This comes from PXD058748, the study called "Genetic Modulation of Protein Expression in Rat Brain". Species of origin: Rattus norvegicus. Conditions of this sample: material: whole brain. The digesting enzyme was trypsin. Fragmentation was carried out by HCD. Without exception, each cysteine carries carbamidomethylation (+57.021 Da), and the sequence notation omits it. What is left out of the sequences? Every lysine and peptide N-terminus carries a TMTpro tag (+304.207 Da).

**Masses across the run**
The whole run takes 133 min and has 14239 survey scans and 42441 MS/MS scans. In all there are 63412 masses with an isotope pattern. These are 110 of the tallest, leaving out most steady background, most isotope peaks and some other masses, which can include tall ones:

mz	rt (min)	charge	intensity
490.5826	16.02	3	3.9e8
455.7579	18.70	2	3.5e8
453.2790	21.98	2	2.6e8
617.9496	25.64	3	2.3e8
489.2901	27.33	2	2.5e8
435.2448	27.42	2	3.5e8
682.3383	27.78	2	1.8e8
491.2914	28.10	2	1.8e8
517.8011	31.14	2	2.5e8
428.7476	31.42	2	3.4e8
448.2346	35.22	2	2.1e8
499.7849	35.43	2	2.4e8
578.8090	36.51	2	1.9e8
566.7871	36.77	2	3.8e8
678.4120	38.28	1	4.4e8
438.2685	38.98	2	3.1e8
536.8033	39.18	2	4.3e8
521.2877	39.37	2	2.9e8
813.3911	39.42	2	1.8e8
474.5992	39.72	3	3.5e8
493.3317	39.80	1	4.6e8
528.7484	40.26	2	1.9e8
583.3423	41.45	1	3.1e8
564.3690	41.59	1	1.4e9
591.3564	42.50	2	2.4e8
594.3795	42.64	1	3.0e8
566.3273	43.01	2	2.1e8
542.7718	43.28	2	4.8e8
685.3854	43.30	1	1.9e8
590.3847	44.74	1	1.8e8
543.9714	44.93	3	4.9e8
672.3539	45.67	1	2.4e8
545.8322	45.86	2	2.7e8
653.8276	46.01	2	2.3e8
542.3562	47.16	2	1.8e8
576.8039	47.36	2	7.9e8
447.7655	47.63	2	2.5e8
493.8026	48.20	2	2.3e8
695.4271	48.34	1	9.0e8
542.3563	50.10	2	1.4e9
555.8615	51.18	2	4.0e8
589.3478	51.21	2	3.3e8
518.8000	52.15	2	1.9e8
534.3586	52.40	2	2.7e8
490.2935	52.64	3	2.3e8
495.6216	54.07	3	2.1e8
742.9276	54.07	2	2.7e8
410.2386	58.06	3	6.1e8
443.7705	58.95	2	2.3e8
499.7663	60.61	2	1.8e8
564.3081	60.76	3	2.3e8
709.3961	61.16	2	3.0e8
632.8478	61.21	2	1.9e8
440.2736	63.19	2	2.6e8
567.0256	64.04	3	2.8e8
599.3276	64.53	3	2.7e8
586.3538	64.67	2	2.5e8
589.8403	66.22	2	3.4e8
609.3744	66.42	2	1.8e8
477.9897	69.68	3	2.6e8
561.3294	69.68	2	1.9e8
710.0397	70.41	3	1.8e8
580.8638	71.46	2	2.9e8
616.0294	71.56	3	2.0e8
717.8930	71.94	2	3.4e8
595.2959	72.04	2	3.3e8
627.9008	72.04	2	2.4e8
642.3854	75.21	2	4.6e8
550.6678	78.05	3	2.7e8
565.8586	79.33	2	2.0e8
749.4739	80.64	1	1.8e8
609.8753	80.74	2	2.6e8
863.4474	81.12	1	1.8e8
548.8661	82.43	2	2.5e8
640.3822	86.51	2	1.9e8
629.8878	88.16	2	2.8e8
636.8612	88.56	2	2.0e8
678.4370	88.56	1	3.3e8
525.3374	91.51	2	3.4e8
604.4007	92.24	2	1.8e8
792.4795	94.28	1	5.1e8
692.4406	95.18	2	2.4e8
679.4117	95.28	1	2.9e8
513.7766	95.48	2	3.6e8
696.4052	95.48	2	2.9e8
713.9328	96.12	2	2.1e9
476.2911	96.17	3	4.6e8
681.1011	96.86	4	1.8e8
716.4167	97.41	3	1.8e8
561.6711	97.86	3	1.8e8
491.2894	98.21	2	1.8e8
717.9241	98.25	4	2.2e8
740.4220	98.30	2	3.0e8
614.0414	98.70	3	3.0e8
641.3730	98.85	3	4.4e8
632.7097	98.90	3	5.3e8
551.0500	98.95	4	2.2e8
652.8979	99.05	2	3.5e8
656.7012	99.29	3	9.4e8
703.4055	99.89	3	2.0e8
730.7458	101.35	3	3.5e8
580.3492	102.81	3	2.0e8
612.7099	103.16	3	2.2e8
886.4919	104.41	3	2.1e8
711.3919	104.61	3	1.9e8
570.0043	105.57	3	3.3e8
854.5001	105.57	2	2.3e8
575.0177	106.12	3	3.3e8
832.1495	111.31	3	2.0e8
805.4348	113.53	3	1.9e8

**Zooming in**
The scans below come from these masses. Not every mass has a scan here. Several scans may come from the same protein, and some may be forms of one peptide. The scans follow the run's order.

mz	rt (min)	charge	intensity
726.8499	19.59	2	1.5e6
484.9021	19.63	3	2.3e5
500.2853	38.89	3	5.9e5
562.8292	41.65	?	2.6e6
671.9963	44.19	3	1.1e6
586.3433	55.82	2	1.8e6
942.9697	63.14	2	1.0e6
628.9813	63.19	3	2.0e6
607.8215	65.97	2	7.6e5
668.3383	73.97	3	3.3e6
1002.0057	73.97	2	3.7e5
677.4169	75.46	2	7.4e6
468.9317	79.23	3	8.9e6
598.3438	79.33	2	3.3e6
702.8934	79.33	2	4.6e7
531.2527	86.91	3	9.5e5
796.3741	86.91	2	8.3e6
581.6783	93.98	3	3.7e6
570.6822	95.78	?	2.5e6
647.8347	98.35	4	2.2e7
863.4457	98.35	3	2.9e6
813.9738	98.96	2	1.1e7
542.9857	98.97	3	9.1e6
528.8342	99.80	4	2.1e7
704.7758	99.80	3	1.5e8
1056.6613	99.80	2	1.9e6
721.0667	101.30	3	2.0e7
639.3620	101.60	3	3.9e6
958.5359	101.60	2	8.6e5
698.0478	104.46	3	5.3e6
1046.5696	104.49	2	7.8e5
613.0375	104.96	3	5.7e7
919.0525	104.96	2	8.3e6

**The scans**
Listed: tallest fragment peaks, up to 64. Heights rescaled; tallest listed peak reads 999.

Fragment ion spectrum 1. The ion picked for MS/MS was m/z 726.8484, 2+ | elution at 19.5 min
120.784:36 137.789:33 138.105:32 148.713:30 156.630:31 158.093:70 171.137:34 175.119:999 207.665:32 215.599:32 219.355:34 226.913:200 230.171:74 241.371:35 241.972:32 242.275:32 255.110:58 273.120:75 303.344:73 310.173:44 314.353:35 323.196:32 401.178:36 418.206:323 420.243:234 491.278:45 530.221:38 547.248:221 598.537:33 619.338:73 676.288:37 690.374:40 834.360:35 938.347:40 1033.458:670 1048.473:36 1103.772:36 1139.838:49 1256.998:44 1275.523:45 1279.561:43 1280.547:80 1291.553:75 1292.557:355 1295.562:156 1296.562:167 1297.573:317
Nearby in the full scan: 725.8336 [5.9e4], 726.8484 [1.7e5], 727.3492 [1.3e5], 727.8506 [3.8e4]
Ion assignments: y1 175.12, y4 418.21, y5 547.25, y6 676.29, y8 834.36, y10 1033.46, b1 420.24, b2 491.28, b3 619.34, b4 690.37, y1-17 158.09, y2-17 273.12, y4-17 401.18, y5-17 530.22
Proposed sequence: DAQASEEGADR
Estimated confidence: near certain, 99%
Protein: Cell growth-regulating nucleolar protein (Lyar, Q6AYK5)

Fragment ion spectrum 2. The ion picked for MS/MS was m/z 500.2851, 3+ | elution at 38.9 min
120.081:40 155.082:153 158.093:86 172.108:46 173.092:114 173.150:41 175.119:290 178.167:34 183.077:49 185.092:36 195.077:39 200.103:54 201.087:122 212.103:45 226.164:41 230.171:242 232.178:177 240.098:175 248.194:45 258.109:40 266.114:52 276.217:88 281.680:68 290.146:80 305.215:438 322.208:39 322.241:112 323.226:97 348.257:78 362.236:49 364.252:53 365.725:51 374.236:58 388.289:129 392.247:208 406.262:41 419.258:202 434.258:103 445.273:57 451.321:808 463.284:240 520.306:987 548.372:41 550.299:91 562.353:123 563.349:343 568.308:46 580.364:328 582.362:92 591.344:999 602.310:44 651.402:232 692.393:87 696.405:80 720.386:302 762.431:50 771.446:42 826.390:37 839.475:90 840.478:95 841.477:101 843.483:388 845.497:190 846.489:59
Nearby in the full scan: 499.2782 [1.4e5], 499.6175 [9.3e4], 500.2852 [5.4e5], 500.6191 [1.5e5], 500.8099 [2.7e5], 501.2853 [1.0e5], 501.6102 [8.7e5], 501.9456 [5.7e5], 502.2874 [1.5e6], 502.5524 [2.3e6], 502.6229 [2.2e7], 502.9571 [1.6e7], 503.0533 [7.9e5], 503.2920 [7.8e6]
Ion assignments: y1 451.32, y1^2+ 226.16, y2 580.36, y3 651.40, b1 392.25, b2 463.28, b3 520.31, b4 591.34, b5 720.39, y2-18 562.35, y2-18^2+ 281.68, y4-17 762.43, b2-18 445.27, a1 364.25, a4 563.35, a5 692.39, int(QA-28) 172.11, int(AE-28) 173.09, int(AE-18) 183.08, int(QA) 200.10, int(AE) 201.09, int(EQ-18) 240.10, int(EQ) 258.11, tag ion 305.22
Proposed sequence: SAGAEQAEK
Estimated confidence: near certain, 99%
Protein: Periaxin (Prx, Q63425)

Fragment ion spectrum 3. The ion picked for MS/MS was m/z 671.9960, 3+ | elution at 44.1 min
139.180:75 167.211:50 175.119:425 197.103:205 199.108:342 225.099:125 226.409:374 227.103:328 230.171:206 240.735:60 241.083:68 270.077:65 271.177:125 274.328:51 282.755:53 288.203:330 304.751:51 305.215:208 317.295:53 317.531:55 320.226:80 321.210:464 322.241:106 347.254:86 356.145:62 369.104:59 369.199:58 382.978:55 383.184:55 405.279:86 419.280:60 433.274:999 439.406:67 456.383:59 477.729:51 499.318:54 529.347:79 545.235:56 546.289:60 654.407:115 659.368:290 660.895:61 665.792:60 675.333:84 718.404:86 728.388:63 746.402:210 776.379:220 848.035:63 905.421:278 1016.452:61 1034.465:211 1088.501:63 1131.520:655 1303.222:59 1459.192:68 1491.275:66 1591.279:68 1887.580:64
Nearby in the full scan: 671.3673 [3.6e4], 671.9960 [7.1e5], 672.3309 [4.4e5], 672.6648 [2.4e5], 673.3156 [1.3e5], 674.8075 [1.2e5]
Ion assignments: y1 175.12, y2 288.20, y4 546.29, y5 675.33, y6 776.38, y7 905.42, y8 1034.47, y9 1131.52, b1 433.27, b3 659.37, b4 746.40, y2-17 271.18, y8-18 1016.45, b4-18 728.39, a1 405.28, a4 718.40, int(SH-28) 197.10, int(PE-28) 199.11, int(SH) 225.10, int(PE) 227.10, int(PEE) 356.15, tag ion 305.22
Proposed sequence: QPESHPEETEEELR
Estimated confidence: near certain, 99%
Protein: Histone deacetylase 4 (Hdac4, Q99P99)

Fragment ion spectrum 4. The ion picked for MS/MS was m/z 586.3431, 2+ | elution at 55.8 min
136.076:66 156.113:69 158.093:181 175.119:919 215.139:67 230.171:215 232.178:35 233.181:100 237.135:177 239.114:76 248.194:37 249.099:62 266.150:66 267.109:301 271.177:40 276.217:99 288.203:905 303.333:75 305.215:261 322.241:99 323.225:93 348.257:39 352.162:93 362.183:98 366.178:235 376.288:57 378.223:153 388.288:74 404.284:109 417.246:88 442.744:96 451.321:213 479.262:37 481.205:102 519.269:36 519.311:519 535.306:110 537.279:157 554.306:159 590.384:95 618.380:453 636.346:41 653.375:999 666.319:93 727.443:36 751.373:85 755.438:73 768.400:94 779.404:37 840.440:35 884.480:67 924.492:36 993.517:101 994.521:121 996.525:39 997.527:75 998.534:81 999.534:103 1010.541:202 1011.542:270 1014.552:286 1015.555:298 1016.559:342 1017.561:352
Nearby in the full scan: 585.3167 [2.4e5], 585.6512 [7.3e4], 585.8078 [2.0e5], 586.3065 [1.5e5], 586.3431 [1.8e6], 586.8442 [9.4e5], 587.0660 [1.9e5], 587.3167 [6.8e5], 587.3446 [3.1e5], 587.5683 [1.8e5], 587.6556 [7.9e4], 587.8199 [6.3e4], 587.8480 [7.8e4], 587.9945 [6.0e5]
Ion assignments: y1 175.12, y2 288.20, y3 417.25, y4 554.31, y5 653.38, y6 768.40, b1 404.28, b2 519.31, b3 618.38, b4 755.44, b4^2+ 378.22, b5 884.48, b5^2+ 442.74, y1-17 158.09, y2-17 271.18, y4-17 537.28, y5-17 636.35, y6-17 751.37, a1 376.29, a3 590.38, a4 727.44, int(VH) 237.14, int(HE-28) 239.11, int(HE-18) 249.10, int(HE) 267.11, int(DVH) 352.16, int(VHE) 366.18, int(VHEL) 479.26, int(DVHE) 481.21, tag ion 305.22
Proposed sequence: VDVHELR
Estimated confidence: near certain, 99%
Protein: Mitochondrial adenyl nucleotide antiporter SLC25A23 (Slc25a23, M0R4V4)

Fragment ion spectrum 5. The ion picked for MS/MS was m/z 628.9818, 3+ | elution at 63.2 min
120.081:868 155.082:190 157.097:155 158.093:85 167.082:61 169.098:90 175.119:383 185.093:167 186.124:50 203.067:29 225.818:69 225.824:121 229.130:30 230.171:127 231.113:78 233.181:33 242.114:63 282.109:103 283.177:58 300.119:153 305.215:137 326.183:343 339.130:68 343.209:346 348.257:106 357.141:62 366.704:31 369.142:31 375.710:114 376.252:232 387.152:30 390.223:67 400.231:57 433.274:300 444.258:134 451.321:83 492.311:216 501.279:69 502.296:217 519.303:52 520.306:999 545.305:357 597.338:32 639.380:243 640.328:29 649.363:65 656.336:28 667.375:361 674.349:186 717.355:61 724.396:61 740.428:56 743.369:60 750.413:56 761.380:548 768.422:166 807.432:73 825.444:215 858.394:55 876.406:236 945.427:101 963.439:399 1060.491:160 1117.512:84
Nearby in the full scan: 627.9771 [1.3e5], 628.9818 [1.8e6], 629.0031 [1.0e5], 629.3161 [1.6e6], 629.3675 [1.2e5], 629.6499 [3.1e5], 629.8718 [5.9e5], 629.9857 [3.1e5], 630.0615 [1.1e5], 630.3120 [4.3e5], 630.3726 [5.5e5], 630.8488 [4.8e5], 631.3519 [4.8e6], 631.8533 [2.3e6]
Ion assignments: y1 175.12, y3 343.21, y4 444.26, y5 545.31, y6 674.35, y7 761.38, y8 876.41, y9 963.44, y10 1060.49, y11 1117.51, b1 376.25, b2 433.27, b3 520.31, b4 667.38, b5 768.42, b6 825.44, y1-17 158.09, y2-17 229.13, y3-17 326.18, y6-18 656.34, y7-18 743.37, y8-18 858.39, y9-18 945.43, b3-18 502.30, b4-18 649.36, b5-18 750.41, b6-18 807.43, a1 348.26, a3 492.31, a4 639.38, a5 740.43, int(GP) 155.08, int(PS-28) 157.10, int(PS-18) 167.08, int(PA) 169.10, int(PS) 185.09, int(SD) 203.07, int(GPS) 242.11, int(PSD-18) 282.11, int(PSD) 300.12, int(GPSD) 357.14, int(PSDS) 387.15, imm F 120.08, tag ion 305.22
Proposed sequence: AGSFTGPSDSETTPAR
Estimated confidence: near certain, 99%
Protein: Centrosomal protein 170B (Cep170b, D4A1G8)

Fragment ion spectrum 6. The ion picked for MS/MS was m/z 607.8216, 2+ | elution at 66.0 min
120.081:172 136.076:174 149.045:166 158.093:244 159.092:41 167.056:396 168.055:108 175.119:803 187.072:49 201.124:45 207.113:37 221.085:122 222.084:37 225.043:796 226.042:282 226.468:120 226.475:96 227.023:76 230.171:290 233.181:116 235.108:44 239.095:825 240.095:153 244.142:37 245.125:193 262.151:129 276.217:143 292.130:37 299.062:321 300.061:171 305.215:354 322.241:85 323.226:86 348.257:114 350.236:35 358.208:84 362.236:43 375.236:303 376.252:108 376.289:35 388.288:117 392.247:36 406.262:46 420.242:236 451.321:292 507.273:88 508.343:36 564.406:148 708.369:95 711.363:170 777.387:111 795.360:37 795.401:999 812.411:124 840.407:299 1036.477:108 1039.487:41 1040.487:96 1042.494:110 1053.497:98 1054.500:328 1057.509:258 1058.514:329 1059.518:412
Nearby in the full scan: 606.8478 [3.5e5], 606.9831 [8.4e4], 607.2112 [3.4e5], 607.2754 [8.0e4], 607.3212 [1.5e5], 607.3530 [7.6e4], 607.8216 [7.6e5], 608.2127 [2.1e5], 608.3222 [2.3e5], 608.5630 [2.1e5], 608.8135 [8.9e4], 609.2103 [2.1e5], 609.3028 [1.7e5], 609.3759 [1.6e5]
Ion assignments: y1 175.12, y2 262.15, y3 375.24, y6 708.37, y7 795.40, b1 420.24, b2 507.27, b4 711.36, b5 840.41, y1-17 158.09, y2-18 244.14, y2-17 245.13, y3-17 358.21, y7-18 777.39, a1 392.25, a5 812.41, int(SFG) 292.13, imm F 120.08, tag ion 305.22
Proposed sequence: DSFGELSR
Estimated confidence: very likely, 90%
Protein: APC regulator of WNT signaling pathway 2 (Apc2, A0ABK0LAD0)

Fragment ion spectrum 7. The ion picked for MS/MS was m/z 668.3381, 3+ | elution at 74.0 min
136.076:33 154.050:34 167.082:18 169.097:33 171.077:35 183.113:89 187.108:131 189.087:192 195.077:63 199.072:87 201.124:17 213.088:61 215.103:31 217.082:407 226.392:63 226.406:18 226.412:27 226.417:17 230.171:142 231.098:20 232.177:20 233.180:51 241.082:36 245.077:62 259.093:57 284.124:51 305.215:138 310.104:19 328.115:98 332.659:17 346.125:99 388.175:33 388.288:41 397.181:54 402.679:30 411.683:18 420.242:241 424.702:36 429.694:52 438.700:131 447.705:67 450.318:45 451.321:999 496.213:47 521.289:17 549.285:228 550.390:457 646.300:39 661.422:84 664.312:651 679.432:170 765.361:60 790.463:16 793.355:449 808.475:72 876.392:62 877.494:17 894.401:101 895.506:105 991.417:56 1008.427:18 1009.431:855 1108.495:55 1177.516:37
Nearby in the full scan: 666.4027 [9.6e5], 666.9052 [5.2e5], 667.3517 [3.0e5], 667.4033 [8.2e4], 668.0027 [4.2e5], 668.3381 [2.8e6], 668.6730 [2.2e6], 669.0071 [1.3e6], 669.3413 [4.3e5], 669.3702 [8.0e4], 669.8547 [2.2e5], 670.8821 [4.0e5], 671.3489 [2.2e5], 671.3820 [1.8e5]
Ion assignments: y1 451.32, y2 550.39, y3 679.43, y4 808.48, y5 895.51, b1 420.24, b2 549.29, b3 664.31, b4 793.36, b5 894.40, b6 1009.43, b7 1108.50, y3-18 661.42, y4-18 790.46, y5-18 877.49, b3-18 646.30, b5-18 876.39, b6-18 991.42, b8-18 1177.52, a2 521.29, a4 765.36, int(VS-18) 169.10, int(VS) 187.11, int(TD-28) 189.09, int(TD-18) 199.07, int(ET-18) 213.09, int(DV) 215.10, int(TD) 217.08, int(ET) 231.10, int(EE-18) 241.08, int(ED) 245.08, int(EE) 259.09, int(DET-18) 328.12, int(DET) 346.13, tag ion 305.22
Proposed sequence: DEDETDVSEEVK
Estimated confidence: near certain, 99%
Protein: Protein phosphatase 1 regulatory subunit (Ppp1r12b, A6ICC9)

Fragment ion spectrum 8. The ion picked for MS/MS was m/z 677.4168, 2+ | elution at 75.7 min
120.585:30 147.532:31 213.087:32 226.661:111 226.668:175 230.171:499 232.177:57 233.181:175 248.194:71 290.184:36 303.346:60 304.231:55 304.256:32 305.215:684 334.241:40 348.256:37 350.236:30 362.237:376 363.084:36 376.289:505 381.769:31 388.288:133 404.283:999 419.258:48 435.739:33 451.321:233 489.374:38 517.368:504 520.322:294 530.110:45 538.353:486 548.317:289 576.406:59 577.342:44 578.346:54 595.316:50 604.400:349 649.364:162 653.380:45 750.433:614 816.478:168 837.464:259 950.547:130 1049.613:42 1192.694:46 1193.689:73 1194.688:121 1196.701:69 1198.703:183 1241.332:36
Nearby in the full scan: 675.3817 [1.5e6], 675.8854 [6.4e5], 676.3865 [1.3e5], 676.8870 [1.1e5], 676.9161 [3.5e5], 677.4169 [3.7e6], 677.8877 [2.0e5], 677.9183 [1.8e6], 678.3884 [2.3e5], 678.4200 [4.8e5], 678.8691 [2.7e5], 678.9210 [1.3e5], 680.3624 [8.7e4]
Ion assignments: y1 451.32, y2 538.35, y3 653.38, y4 750.43, y5 837.46, y6 950.55, b1 404.28, b2 517.37, b3 604.40, b5 816.48, a1 376.29, a2 489.37, a3 576.41, int(PD) 213.09, tag ion 305.22
Proposed sequence: VLSPDSK
Estimated confidence: near certain, 99%
Protein: 3-phosphoinositide-dependent protein kinase 1 (Pdpk1, O55173)

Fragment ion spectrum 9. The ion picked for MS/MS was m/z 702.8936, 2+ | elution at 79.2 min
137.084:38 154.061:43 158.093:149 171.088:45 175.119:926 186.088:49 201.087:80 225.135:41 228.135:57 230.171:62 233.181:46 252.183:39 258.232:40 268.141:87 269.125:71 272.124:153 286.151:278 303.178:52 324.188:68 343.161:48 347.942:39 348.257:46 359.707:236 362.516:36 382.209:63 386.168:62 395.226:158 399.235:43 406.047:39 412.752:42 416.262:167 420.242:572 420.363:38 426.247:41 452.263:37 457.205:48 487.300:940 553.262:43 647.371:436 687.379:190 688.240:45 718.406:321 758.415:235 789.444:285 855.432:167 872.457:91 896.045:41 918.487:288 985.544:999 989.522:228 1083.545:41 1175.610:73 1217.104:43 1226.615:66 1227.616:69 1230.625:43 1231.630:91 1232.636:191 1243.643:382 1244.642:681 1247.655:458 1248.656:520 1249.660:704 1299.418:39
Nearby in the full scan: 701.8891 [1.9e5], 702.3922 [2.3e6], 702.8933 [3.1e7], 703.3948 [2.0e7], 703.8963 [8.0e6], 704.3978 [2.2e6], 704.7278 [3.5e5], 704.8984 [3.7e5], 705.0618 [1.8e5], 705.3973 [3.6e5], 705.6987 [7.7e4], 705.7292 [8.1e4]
Ion assignments: y1 175.12, y2 303.18, y3 416.26, y4 487.30, y6 687.38, y7 758.42, y8 872.46, y9 985.54, b1 420.24, b3 647.37, b4 718.41, b5 789.44, b6 918.49, b7 989.52, y1-17 158.09, y2-17 286.15, y3-17 399.24, y8-17 855.43, int(NA) 186.09, int(AE) 201.09, int(LN) 228.14, int(AAE) 272.12, int(AAEA) 343.16, int(NAAE) 386.17
Proposed sequence: DLNAAEALQR
Estimated confidence: near certain, 99%
Protein: Spectrin beta chain, non-erythrocytic 2 (Sptbn2, Q9QWN8)

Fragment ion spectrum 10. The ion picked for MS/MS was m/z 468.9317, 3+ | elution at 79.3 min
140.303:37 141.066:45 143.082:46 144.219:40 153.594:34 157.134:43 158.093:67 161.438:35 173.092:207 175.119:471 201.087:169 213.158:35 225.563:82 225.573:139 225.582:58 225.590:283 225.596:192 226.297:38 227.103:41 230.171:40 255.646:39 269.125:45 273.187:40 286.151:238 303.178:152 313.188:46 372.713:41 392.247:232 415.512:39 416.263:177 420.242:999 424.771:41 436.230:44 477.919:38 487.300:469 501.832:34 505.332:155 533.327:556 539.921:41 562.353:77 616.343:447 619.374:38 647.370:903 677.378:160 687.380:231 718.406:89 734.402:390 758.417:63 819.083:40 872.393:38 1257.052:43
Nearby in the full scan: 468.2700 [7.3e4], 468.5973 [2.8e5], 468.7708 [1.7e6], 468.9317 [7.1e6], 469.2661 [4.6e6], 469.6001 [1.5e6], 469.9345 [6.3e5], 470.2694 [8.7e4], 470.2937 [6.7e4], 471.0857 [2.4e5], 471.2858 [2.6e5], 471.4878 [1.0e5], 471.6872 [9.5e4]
Same neutral mass as scan 9, at another charge and at about the same time. The peaks in common include scan 9's b3, b4, y1, y2, y3, y4, y6 and y7.
Ion assignments: y1 175.12, y2 303.18, y3 416.26, y4 487.30, y5 616.34, y6 687.38, y7 758.42, b1 420.24, b2 533.33, b3 647.37, b4 718.41, y1-17 158.09, y2-17 286.15, a1 392.25, a2 505.33, a3 619.37, int(AA) 143.08, int(AE-28) 173.09, int(AE) 201.09, int(ALQ) 313.19
Proposed sequence: DLNAAEALQR
Estimated confidence: near certain, 99%
Protein: Spectrin beta chain, non-erythrocytic 2 (Sptbn2, Q9QWN8)

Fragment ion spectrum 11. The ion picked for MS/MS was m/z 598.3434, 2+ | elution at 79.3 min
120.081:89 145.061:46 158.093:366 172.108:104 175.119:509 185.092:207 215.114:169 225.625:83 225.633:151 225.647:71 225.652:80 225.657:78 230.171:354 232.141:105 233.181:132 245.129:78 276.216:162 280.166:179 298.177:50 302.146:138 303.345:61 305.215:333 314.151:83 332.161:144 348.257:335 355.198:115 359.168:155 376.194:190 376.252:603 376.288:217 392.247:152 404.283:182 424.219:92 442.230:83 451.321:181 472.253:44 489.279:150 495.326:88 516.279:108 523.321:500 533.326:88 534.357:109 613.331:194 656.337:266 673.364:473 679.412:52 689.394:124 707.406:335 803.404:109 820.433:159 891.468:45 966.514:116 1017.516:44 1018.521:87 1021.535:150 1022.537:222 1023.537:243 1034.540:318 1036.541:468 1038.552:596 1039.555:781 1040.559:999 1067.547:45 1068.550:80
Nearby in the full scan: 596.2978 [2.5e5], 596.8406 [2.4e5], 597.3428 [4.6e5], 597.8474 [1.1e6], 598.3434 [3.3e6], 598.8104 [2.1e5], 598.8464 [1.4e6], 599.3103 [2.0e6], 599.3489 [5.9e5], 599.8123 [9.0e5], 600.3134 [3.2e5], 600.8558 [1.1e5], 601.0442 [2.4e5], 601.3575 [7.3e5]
Ion assignments: y1 175.12, y2 232.14, y5 489.28, y7 689.39, y8 820.43, b1 376.25, b4 707.41, y1-17 158.09, y2-17 215.11, y3-17 302.15, y5-17 472.25, y8-17 803.40, a1 348.26, a4 679.41, tag ion 305.22
Proposed sequence: AMISGLSGR
Estimated confidence: very likely, 95%
Protein: Myosin light chain kinase, smooth muscle (Mylk, D3ZFU9)

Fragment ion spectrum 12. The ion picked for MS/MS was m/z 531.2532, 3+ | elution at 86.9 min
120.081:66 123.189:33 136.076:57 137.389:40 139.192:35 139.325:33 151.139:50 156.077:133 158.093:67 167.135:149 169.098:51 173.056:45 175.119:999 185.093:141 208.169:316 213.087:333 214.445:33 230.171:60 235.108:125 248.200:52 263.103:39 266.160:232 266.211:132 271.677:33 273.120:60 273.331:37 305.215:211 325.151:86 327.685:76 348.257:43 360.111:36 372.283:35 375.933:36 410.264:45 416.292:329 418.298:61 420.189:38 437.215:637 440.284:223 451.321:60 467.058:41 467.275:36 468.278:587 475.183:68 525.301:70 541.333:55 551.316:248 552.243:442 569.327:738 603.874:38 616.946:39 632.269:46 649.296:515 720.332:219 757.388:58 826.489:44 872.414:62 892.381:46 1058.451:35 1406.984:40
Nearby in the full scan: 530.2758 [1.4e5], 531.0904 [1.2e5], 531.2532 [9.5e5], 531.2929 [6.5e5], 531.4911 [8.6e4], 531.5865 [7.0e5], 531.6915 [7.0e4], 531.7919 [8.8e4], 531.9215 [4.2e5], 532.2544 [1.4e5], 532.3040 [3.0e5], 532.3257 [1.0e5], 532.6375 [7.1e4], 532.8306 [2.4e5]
Ion assignments: y1 175.12, y3 437.22, y4 552.24, y5 649.30, y5^2+ 325.15, y6 720.33, y8 892.38, b1 468.28, b2 569.33, b4 757.39, b5 872.41, y1-17 158.09, y2-17 273.12, y3-17 420.19, y5-17 632.27, b2-18 551.32, a1 440.28, a2 541.33, int(AP) 169.10, int(GD) 173.06, int(PD-28) 185.09, int(PD) 213.09, int(DF-28) 235.11, int(DF) 263.10, int(PDFD) 475.18, imm F 120.08, imm Y 136.08, tag ion 305.22
Proposed sequence: YTMGDAPDFDR
Estimated confidence: near certain, 99%
Protein: Glutathione S-transferase Mu 7 (Gstm7, P08009)

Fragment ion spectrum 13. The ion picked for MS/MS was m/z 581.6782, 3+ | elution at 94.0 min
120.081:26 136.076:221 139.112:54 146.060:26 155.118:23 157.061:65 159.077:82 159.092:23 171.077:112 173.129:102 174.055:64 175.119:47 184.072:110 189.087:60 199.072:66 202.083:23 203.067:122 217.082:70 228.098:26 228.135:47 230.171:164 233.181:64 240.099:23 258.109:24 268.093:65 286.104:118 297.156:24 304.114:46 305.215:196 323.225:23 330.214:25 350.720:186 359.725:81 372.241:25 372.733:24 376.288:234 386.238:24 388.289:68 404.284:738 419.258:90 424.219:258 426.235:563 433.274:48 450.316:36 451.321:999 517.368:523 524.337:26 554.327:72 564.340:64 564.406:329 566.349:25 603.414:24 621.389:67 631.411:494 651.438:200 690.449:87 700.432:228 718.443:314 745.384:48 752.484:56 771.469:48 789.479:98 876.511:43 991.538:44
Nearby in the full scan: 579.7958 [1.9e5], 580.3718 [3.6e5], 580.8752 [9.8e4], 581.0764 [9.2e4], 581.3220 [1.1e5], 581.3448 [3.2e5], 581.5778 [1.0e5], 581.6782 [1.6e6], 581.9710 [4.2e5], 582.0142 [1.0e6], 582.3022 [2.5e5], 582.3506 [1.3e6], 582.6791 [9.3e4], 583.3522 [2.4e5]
Ion assignments: y1 451.32, y2 564.41, y3 651.44, y4 752.48, b1 404.28, b2 517.37, b3 631.41, b4 718.44, b5 789.48, b6 876.51, b7 991.54, b4-18 700.43, b5-18 771.47, a1 376.29, a3 603.41, a4 690.45, int(SA) 159.08, int(TS-18) 171.08, int(NS-18) 184.07, int(TS) 189.09, int(DT-18) 199.07, int(NS) 202.08, int(SD) 203.07, int(DT) 217.08, int(LN) 228.14, int(SDT-18) 286.10, int(SDT) 304.11, tag ion 305.22
Proposed sequence: VLNSASDTSLK
Estimated confidence: near certain, 99%
Protein: Pleckstrin and Sec7 domain containing 2 (Psd2, A0ABK0L6K1)

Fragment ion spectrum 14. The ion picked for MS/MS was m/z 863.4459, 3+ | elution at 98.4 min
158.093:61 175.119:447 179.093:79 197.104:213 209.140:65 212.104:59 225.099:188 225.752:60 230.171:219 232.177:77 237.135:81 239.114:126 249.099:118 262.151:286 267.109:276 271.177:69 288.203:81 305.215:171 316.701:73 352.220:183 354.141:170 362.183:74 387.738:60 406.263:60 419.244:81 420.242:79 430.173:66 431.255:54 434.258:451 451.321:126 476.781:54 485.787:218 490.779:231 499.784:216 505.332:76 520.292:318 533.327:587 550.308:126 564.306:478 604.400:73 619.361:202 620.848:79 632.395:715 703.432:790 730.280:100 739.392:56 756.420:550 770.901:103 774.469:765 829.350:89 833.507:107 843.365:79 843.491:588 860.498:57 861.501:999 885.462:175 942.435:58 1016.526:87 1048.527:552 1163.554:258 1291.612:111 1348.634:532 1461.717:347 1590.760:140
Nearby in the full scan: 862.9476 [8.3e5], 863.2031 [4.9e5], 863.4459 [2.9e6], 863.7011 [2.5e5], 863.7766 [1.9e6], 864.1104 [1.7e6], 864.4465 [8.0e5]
Ion assignments: y1 175.12, y2 288.20, y3 419.24, y4 520.29, y5 619.36, y6 756.42, y7 885.46, y8 1048.53, y9 1163.55, y10 1291.61, y11 1348.63, y12 1461.72, y13 1590.76, b1 434.26, b2 533.33, b3 632.40, b4 703.43, b5 774.47, b6 861.50, b7^2+ 499.78, b8^2+ 564.31, b9^2+ 620.85, b12^2+ 770.90, y1-17 158.09, y2-17 271.18, y6-17 739.39, b6-18 843.49, b7-18^2+ 490.78, a1 406.26, a2 505.33, a3 604.40, a6 833.51, int(SH-28) 197.10, int(HV-28) 209.14, int(SH) 225.10, int(HV) 237.14, int(HE-28) 239.11, int(HE-18) 249.10, int(HE) 267.11, int(SHE) 354.14, int(YEH) 430.17, tag ion 305.22
Proposed sequence: EVVAASHELGQDYEHVTMLR
Estimated confidence: near certain, 99%
Protein: Spectrin beta chain, non-erythrocytic 2 (Sptbn2, Q9QWN8)

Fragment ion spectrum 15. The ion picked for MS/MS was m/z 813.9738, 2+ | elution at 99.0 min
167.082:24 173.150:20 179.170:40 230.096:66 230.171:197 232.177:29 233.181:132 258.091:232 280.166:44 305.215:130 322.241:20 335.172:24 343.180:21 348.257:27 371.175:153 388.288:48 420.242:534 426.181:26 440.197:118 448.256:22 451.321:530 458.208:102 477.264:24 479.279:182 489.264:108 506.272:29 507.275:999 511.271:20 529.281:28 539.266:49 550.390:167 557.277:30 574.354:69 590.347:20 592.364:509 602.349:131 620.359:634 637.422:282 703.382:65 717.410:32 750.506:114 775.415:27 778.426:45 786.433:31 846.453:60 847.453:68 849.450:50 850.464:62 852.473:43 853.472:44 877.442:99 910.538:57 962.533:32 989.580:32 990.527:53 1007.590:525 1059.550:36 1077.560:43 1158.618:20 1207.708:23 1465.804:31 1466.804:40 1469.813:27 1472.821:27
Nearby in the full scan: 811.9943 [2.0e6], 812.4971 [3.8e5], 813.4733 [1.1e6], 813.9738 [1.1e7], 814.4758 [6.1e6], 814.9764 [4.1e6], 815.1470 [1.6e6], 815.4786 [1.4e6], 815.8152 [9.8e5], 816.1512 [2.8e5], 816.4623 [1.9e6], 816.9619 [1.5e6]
Ion assignments: y1 451.32, y2 550.39, y3 637.42, y4 750.51, y5 910.54, y6 1007.59, y8 1207.71, b1 420.24, b2 507.28, b3 620.36, b4 717.41, b5 877.44, b6 990.53, b7 1077.56, y6-18 989.58, b2-18 489.26, b3-18 602.35, b7-18 1059.55, b8-18 1158.62, a2 479.28, a3 592.36, a5 849.45, a6 962.53, int(PC-28) 230.10, int(PC) 258.09, int(IPC) 371.18, int(SIPC) 458.21, int(PCLSV) 557.28, tag ion 305.22
Proposed sequence: DSIPCLSVK
Estimated confidence: near certain, 99%
Protein: Syntaxin binding protein 5L (Stxbp5l, D3ZU84)

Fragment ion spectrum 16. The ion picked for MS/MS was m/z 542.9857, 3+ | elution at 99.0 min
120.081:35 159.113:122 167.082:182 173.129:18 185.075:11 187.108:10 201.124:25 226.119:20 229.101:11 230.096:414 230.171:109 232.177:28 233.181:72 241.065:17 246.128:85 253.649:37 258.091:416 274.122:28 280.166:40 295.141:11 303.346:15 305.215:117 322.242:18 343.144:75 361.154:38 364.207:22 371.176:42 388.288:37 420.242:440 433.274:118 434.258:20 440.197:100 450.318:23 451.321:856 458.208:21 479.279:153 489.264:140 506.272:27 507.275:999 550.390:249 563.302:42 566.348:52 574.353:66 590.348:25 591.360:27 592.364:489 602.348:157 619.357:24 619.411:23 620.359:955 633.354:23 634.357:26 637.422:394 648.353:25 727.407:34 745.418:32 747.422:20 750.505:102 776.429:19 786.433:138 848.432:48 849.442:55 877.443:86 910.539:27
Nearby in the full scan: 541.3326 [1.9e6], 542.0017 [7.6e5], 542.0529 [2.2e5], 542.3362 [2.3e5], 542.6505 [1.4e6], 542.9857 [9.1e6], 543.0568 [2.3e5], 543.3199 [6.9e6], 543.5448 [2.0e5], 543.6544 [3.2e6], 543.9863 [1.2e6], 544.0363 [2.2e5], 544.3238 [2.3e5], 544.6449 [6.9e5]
Same neutral mass as scan 15, in a different charge state and at about the same time. Recurring here: scan 15's b2, b3, b5, y1, y2, y3, y4 and y5.
Ion assignments: y1 451.32, y2 550.39, y3 637.42, y4 750.51, y5 910.54, b1 420.24, b2 507.28, b3 620.36, b5 877.44, y3-18 619.41, b2-18 489.26, b3-18 602.35, a2 479.28, a3 592.36, a5 849.44, int(SV-28) 159.11, int(SI-28) 173.13, int(SV) 187.11, int(SI) 201.12, int(PC-28) 230.10, int(CL-28) 246.13, int(PC) 258.09, int(CL) 274.12, int(CLS-18) 343.14, int(CLS) 361.15, int(IPC) 371.18, int(SIPC) 458.21, tag ion 305.22
Proposed sequence: DSIPCLSVK
Estimated confidence: near certain, 99%
Protein: Syntaxin binding protein 5L (Stxbp5l, D3ZU84)

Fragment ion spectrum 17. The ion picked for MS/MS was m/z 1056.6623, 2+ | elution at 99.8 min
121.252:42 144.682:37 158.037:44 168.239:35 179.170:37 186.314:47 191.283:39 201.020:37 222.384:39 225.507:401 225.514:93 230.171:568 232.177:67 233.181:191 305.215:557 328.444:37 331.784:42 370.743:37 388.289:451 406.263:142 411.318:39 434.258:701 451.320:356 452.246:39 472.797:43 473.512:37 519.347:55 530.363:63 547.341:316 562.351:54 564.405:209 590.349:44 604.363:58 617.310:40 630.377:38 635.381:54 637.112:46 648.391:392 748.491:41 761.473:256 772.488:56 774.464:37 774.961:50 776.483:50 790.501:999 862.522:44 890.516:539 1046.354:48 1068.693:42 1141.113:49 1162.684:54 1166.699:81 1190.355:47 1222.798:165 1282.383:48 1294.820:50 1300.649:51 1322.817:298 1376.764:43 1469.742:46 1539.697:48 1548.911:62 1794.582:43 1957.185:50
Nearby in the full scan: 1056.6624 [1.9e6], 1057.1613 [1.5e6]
Ion assignments: y1 451.32, y2 564.41, y4 790.50, y5 1222.80, b1 434.26, b2 547.34, b3 648.39, b4 761.47, b5 890.52, b6 1322.82, b8 1548.91, b8^2+ 774.96, y4-18 772.49, b3-18 630.38, a1 406.26, a2 519.35, a5 862.52, a6 1294.82, int(KP) 530.36, int(EK) 562.35, int(TLEK) 776.48, tag ion 305.22
Proposed sequence: ELTLEKPELK
Estimated confidence: near certain, 99%
Protein: Spectrin beta chain, non-erythrocytic 2 (Sptbn2, Q9QWN8)

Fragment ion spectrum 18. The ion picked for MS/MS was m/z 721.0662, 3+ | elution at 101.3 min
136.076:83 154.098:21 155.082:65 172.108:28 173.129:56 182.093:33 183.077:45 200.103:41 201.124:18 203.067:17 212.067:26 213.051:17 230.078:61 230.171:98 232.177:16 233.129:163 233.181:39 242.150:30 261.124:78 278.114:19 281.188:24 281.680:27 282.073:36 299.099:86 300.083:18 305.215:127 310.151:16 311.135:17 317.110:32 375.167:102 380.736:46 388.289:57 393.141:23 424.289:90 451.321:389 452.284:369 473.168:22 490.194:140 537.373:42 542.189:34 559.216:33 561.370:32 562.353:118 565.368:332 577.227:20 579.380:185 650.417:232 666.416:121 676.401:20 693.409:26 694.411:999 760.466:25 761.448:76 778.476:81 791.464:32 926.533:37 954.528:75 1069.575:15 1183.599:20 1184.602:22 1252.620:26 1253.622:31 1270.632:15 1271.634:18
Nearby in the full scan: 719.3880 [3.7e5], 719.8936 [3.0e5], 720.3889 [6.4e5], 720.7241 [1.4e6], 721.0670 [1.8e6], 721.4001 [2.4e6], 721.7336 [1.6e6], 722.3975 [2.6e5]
Ion assignments: y1 451.32, y2 579.38, y3 650.42, y4 778.48, b1 452.28, b2 565.37, b3 694.41, b4 791.46, b5 954.53, b7 1183.60, b8 1270.63, y2-18 561.37, y2-17 562.35, y2-17^2+ 281.68, y4-18 760.47, y4-17 761.45, b3-18 676.40, b8-18 1252.62, a1 424.29, a2 537.37, a3 666.42, a5 926.53, int(QA-28) 172.11, int(SI-28) 173.13, int(QA) 200.10, int(SI) 201.12, int(DS) 203.07, int(ND) 230.08, int(PY-28) 233.13, int(IQ) 242.15, int(PY) 261.12, int(YN) 278.11, int(NDS-18) 299.10, int(NDS) 317.11, int(PYN) 375.17, int(YND) 393.14, int(PYND) 490.19, int(PYNDS) 577.23, imm Y 136.08, tag ion 305.22, b7 isotope 1184.60, b8-18 isotope 1253.62, b8 isotope 1271.63
Proposed sequence: FLEPYNDSIQAQK
Estimated confidence: near certain, 99%
Protein: Sodium/potassium-transporting ATPase subunit beta-2 (Atp1b2, P13638)

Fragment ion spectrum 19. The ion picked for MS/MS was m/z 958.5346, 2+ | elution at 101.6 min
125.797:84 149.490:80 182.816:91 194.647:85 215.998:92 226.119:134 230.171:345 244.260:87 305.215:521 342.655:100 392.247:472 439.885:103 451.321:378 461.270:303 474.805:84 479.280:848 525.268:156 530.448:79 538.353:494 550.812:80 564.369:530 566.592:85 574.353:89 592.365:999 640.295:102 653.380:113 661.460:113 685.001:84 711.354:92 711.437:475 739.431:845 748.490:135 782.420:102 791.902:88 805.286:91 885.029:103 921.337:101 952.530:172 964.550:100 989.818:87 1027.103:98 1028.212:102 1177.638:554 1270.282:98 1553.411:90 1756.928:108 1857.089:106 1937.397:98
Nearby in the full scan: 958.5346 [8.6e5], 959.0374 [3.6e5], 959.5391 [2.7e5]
Ion assignments: y1 451.32, y2 538.35, y3 653.38, y4 782.42, y6 952.53, y8 1177.64, b1 392.25, b2 479.28, b3 592.37, b4 739.43, b6 964.55, b2-18 461.27, b3-18 574.35, a3 564.37, a4 711.44, int(PQ) 226.12, int(PQGLE) 525.27, int(PQGLED) 640.30, tag ion 305.22
Proposed sequence: SSLFPQGLEDSK
Estimated confidence: near certain, 99%
Protein: Glutamate receptor ionotropic, NMDA 2A (Grin2a, Q00959)

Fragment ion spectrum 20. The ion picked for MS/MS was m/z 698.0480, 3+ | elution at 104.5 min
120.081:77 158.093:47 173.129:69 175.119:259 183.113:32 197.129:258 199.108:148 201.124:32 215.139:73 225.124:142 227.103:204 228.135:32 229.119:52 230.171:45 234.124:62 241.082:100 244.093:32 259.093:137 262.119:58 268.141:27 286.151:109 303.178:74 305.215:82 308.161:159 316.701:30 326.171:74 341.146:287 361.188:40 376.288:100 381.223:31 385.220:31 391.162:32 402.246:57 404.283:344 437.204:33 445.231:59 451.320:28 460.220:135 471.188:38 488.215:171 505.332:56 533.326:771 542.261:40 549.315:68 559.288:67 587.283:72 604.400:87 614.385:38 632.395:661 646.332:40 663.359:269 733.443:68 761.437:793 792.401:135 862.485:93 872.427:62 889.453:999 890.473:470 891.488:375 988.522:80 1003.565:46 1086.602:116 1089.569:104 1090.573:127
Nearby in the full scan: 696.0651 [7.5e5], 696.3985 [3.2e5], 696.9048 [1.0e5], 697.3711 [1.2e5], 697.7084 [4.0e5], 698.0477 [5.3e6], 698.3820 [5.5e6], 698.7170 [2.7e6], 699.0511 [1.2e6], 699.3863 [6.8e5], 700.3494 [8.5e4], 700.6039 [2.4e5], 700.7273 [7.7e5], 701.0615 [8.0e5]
Ion assignments: y1 175.12, y2 303.18, y3 402.25, y4 549.32, y5 663.36, y6 792.40, y7 889.45, y7^2+ 445.23, y8 988.52, y9 1089.57, b1 404.28, b2 533.33, b3 632.40, b4 761.44, b5 890.47, b6 1003.57, y1-17 158.09, y2-17 286.15, y3-17 385.22, y5-17 646.33, y7-17 872.43, b3-18 614.39, b7-18 1086.60, a1 376.29, a2 505.33, a3 604.40, a4 733.44, a5 862.49, int(TV-28) 173.13, int(TV-18) 183.11, int(VP) 197.13, int(PE-28) 199.11, int(TV) 201.12, int(IT) 215.14, int(PE) 227.10, int(VQ) 228.14, int(EV) 229.12, int(NF-28) 234.12, int(EE-18) 241.08, int(EN) 244.09, int(EE) 259.09, int(NF) 262.12, int(VPE-18) 308.16, int(VPE) 326.17, int(PEN) 341.15, int(NFV) 361.19, int(ENF) 391.16, int(PENF) 488.22, int(PENFV) 587.28, imm F 120.08, tag ion 305.22, y9 isotope 1090.57
Proposed sequence: VEVEEITVPENFVQR
Estimated confidence: near certain, 99%
Protein: Fucose kinase (Fcsk, A0ABK0LNN2)

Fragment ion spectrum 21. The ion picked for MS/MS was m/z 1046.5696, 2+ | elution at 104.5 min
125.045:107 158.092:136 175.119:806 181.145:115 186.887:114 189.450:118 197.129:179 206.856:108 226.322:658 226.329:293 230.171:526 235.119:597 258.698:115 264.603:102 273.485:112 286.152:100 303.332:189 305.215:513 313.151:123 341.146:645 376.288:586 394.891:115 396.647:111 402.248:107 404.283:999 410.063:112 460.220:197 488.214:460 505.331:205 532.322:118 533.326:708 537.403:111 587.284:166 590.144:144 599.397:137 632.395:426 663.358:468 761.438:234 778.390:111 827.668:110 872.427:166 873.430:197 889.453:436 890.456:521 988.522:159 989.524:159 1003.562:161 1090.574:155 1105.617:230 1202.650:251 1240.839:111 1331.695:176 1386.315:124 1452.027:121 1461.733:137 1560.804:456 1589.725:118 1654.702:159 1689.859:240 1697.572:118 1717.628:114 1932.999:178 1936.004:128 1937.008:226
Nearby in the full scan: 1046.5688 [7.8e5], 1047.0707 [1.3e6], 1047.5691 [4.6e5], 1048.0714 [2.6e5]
Same neutral mass as scan 20, at another charge and at about the same time. Recurring here: that scan's b3, b4, b6, y1, y3, y5, y7 and y8.
Ion assignments: y1 175.12, y3 402.25, y5 663.36, y7 889.45, y8 988.52, y10 1202.65, y11 1331.70, b1 404.28, b2 533.33, b3 632.40, b4 761.44, b6 1003.56, y1-17 158.09, y2-17 286.15, y7-17 872.43, a1 376.29, a2 505.33, int(PEN) 341.15, int(PENF) 488.21, int(PENFV) 587.28, tag ion 305.22, y8 isotope 989.52
Proposed sequence: VEVEEITVPENFVQR
Estimated confidence: near certain, 99%
Protein: Fucose kinase (Fcsk, A0ABK0LNN2)

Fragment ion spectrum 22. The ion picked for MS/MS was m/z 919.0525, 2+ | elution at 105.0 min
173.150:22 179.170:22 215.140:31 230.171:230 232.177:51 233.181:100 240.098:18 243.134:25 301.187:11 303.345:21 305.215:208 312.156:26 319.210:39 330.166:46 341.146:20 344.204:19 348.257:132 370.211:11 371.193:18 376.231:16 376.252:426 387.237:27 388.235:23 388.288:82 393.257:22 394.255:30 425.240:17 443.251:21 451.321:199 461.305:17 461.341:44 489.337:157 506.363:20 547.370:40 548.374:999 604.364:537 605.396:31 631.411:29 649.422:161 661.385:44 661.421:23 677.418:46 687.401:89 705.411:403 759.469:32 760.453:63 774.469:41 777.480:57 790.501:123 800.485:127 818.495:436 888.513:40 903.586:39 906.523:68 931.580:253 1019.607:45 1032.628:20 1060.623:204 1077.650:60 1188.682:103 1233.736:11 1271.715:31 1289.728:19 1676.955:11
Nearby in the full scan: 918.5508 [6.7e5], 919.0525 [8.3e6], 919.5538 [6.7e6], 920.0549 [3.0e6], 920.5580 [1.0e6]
Ion assignments: y1 451.32, y2 548.37, y3 649.42, y4 777.48, y5 906.52, y6 1019.61, y8 1233.74, b1 376.25, b2 489.34, b3 604.36, b4 705.41, b5 818.50, b6 931.58, b7 1060.62, b8 1188.68, b9 1289.73, y3-18 631.41, y4-18 759.47, y4-17 760.45, y5-18 888.51, b4-18 687.40, b5-18 800.49, b9-18 1271.72, a1 348.26, a2 461.34, a4 677.42, a5 790.50, a6 903.59, a7 1032.63, int(TL) 215.14, int(LE) 243.13, int(LDT-18) 312.16, int(LDT) 330.17, int(LEQ) 371.19, int(LDTL) 443.25, tag ion 305.22
Proposed sequence: ALDTLLEQTPK
Estimated confidence: near certain, 99%
Protein: Dmx-like 2 (Dmxl2, A0A8I5ZMW1)

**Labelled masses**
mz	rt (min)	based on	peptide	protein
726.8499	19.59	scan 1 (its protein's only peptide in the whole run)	DAQASEEGADR	Lyar (rests on one peptide)
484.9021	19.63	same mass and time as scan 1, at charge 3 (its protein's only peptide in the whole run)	DAQASEEGADR	Lyar (rests on one peptide)
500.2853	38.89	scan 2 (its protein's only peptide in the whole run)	SAGAEQAEK	Prx (rests on one peptide)
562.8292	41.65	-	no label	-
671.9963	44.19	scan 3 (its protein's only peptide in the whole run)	QPESHPEETEEELR	Hdac4 (rests on one peptide)
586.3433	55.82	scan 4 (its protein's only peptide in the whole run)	VDVHELR	Slc25a23 (rests on one peptide)
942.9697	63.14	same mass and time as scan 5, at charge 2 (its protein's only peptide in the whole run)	AGSFTGPSDSETTPAR	Cep170b (rests on one peptide)
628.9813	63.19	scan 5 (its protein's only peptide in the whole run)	AGSFTGPSDSETTPAR	Cep170b (rests on one peptide)
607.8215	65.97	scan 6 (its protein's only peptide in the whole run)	DSFGELSR	Apc2 (rests on one peptide)
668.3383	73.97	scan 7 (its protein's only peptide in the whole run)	DEDETDVSEEVK	Ppp1r12b (rests on one peptide)
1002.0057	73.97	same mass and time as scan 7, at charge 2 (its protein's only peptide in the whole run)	DEDETDVSEEVK	Ppp1r12b (rests on one peptide)
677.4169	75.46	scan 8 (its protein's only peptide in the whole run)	VLSPDSK	Pdpk1 (rests on one peptide)
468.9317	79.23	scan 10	DLNAAEALQR	Sptbn2
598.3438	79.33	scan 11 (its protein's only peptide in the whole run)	AMISGLSGR	Mylk (rests on one peptide)
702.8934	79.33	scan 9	DLNAAEALQR	Sptbn2
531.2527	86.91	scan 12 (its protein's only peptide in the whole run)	YTMGDAPDFDR	Gstm7 (rests on one peptide)
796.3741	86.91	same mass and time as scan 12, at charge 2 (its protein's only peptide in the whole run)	YTMGDAPDFDR	Gstm7 (rests on one peptide)
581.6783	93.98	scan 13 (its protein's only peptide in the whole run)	VLNSASDTSLK	Psd2 (rests on one peptide)
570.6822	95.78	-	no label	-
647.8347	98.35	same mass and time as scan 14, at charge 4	EVVAASHELGQDYEHVTMLR	Sptbn2
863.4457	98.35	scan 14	EVVAASHELGQDYEHVTMLR	Sptbn2
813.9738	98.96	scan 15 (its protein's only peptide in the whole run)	DSIPCLSVK	Stxbp5l (rests on one peptide)
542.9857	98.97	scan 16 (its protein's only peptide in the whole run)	DSIPCLSVK	Stxbp5l (rests on one peptide)
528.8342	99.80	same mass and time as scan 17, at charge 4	ELTLEKPELK	Sptbn2
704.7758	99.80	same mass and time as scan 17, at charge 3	ELTLEKPELK	Sptbn2
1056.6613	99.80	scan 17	ELTLEKPELK	Sptbn2
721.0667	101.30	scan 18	FLEPYNDSIQAQK	Atp1b2
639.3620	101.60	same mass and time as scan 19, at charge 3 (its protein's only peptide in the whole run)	SSLFPQGLEDSK	Grin2a (rests on one peptide)
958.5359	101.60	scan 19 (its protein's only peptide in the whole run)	SSLFPQGLEDSK	Grin2a (rests on one peptide)
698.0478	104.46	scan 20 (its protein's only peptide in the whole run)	VEVEEITVPENFVQR	Fcsk (rests on one peptide)
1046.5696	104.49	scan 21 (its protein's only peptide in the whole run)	VEVEEITVPENFVQR	Fcsk (rests on one peptide)
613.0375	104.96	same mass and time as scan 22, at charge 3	ALDTLLEQTPK	Dmxl2
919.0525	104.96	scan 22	ALDTLLEQTPK	Dmxl2

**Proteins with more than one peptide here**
- Scans 9, 10, 14 and 17: 3 peptides of Spectrin beta chain, non-erythrocytic 2 (Sptbn2, Q9QWN8). These scans cover residues 1342-1351, 1714-1733 and 1831-1840 of its 2388 residues.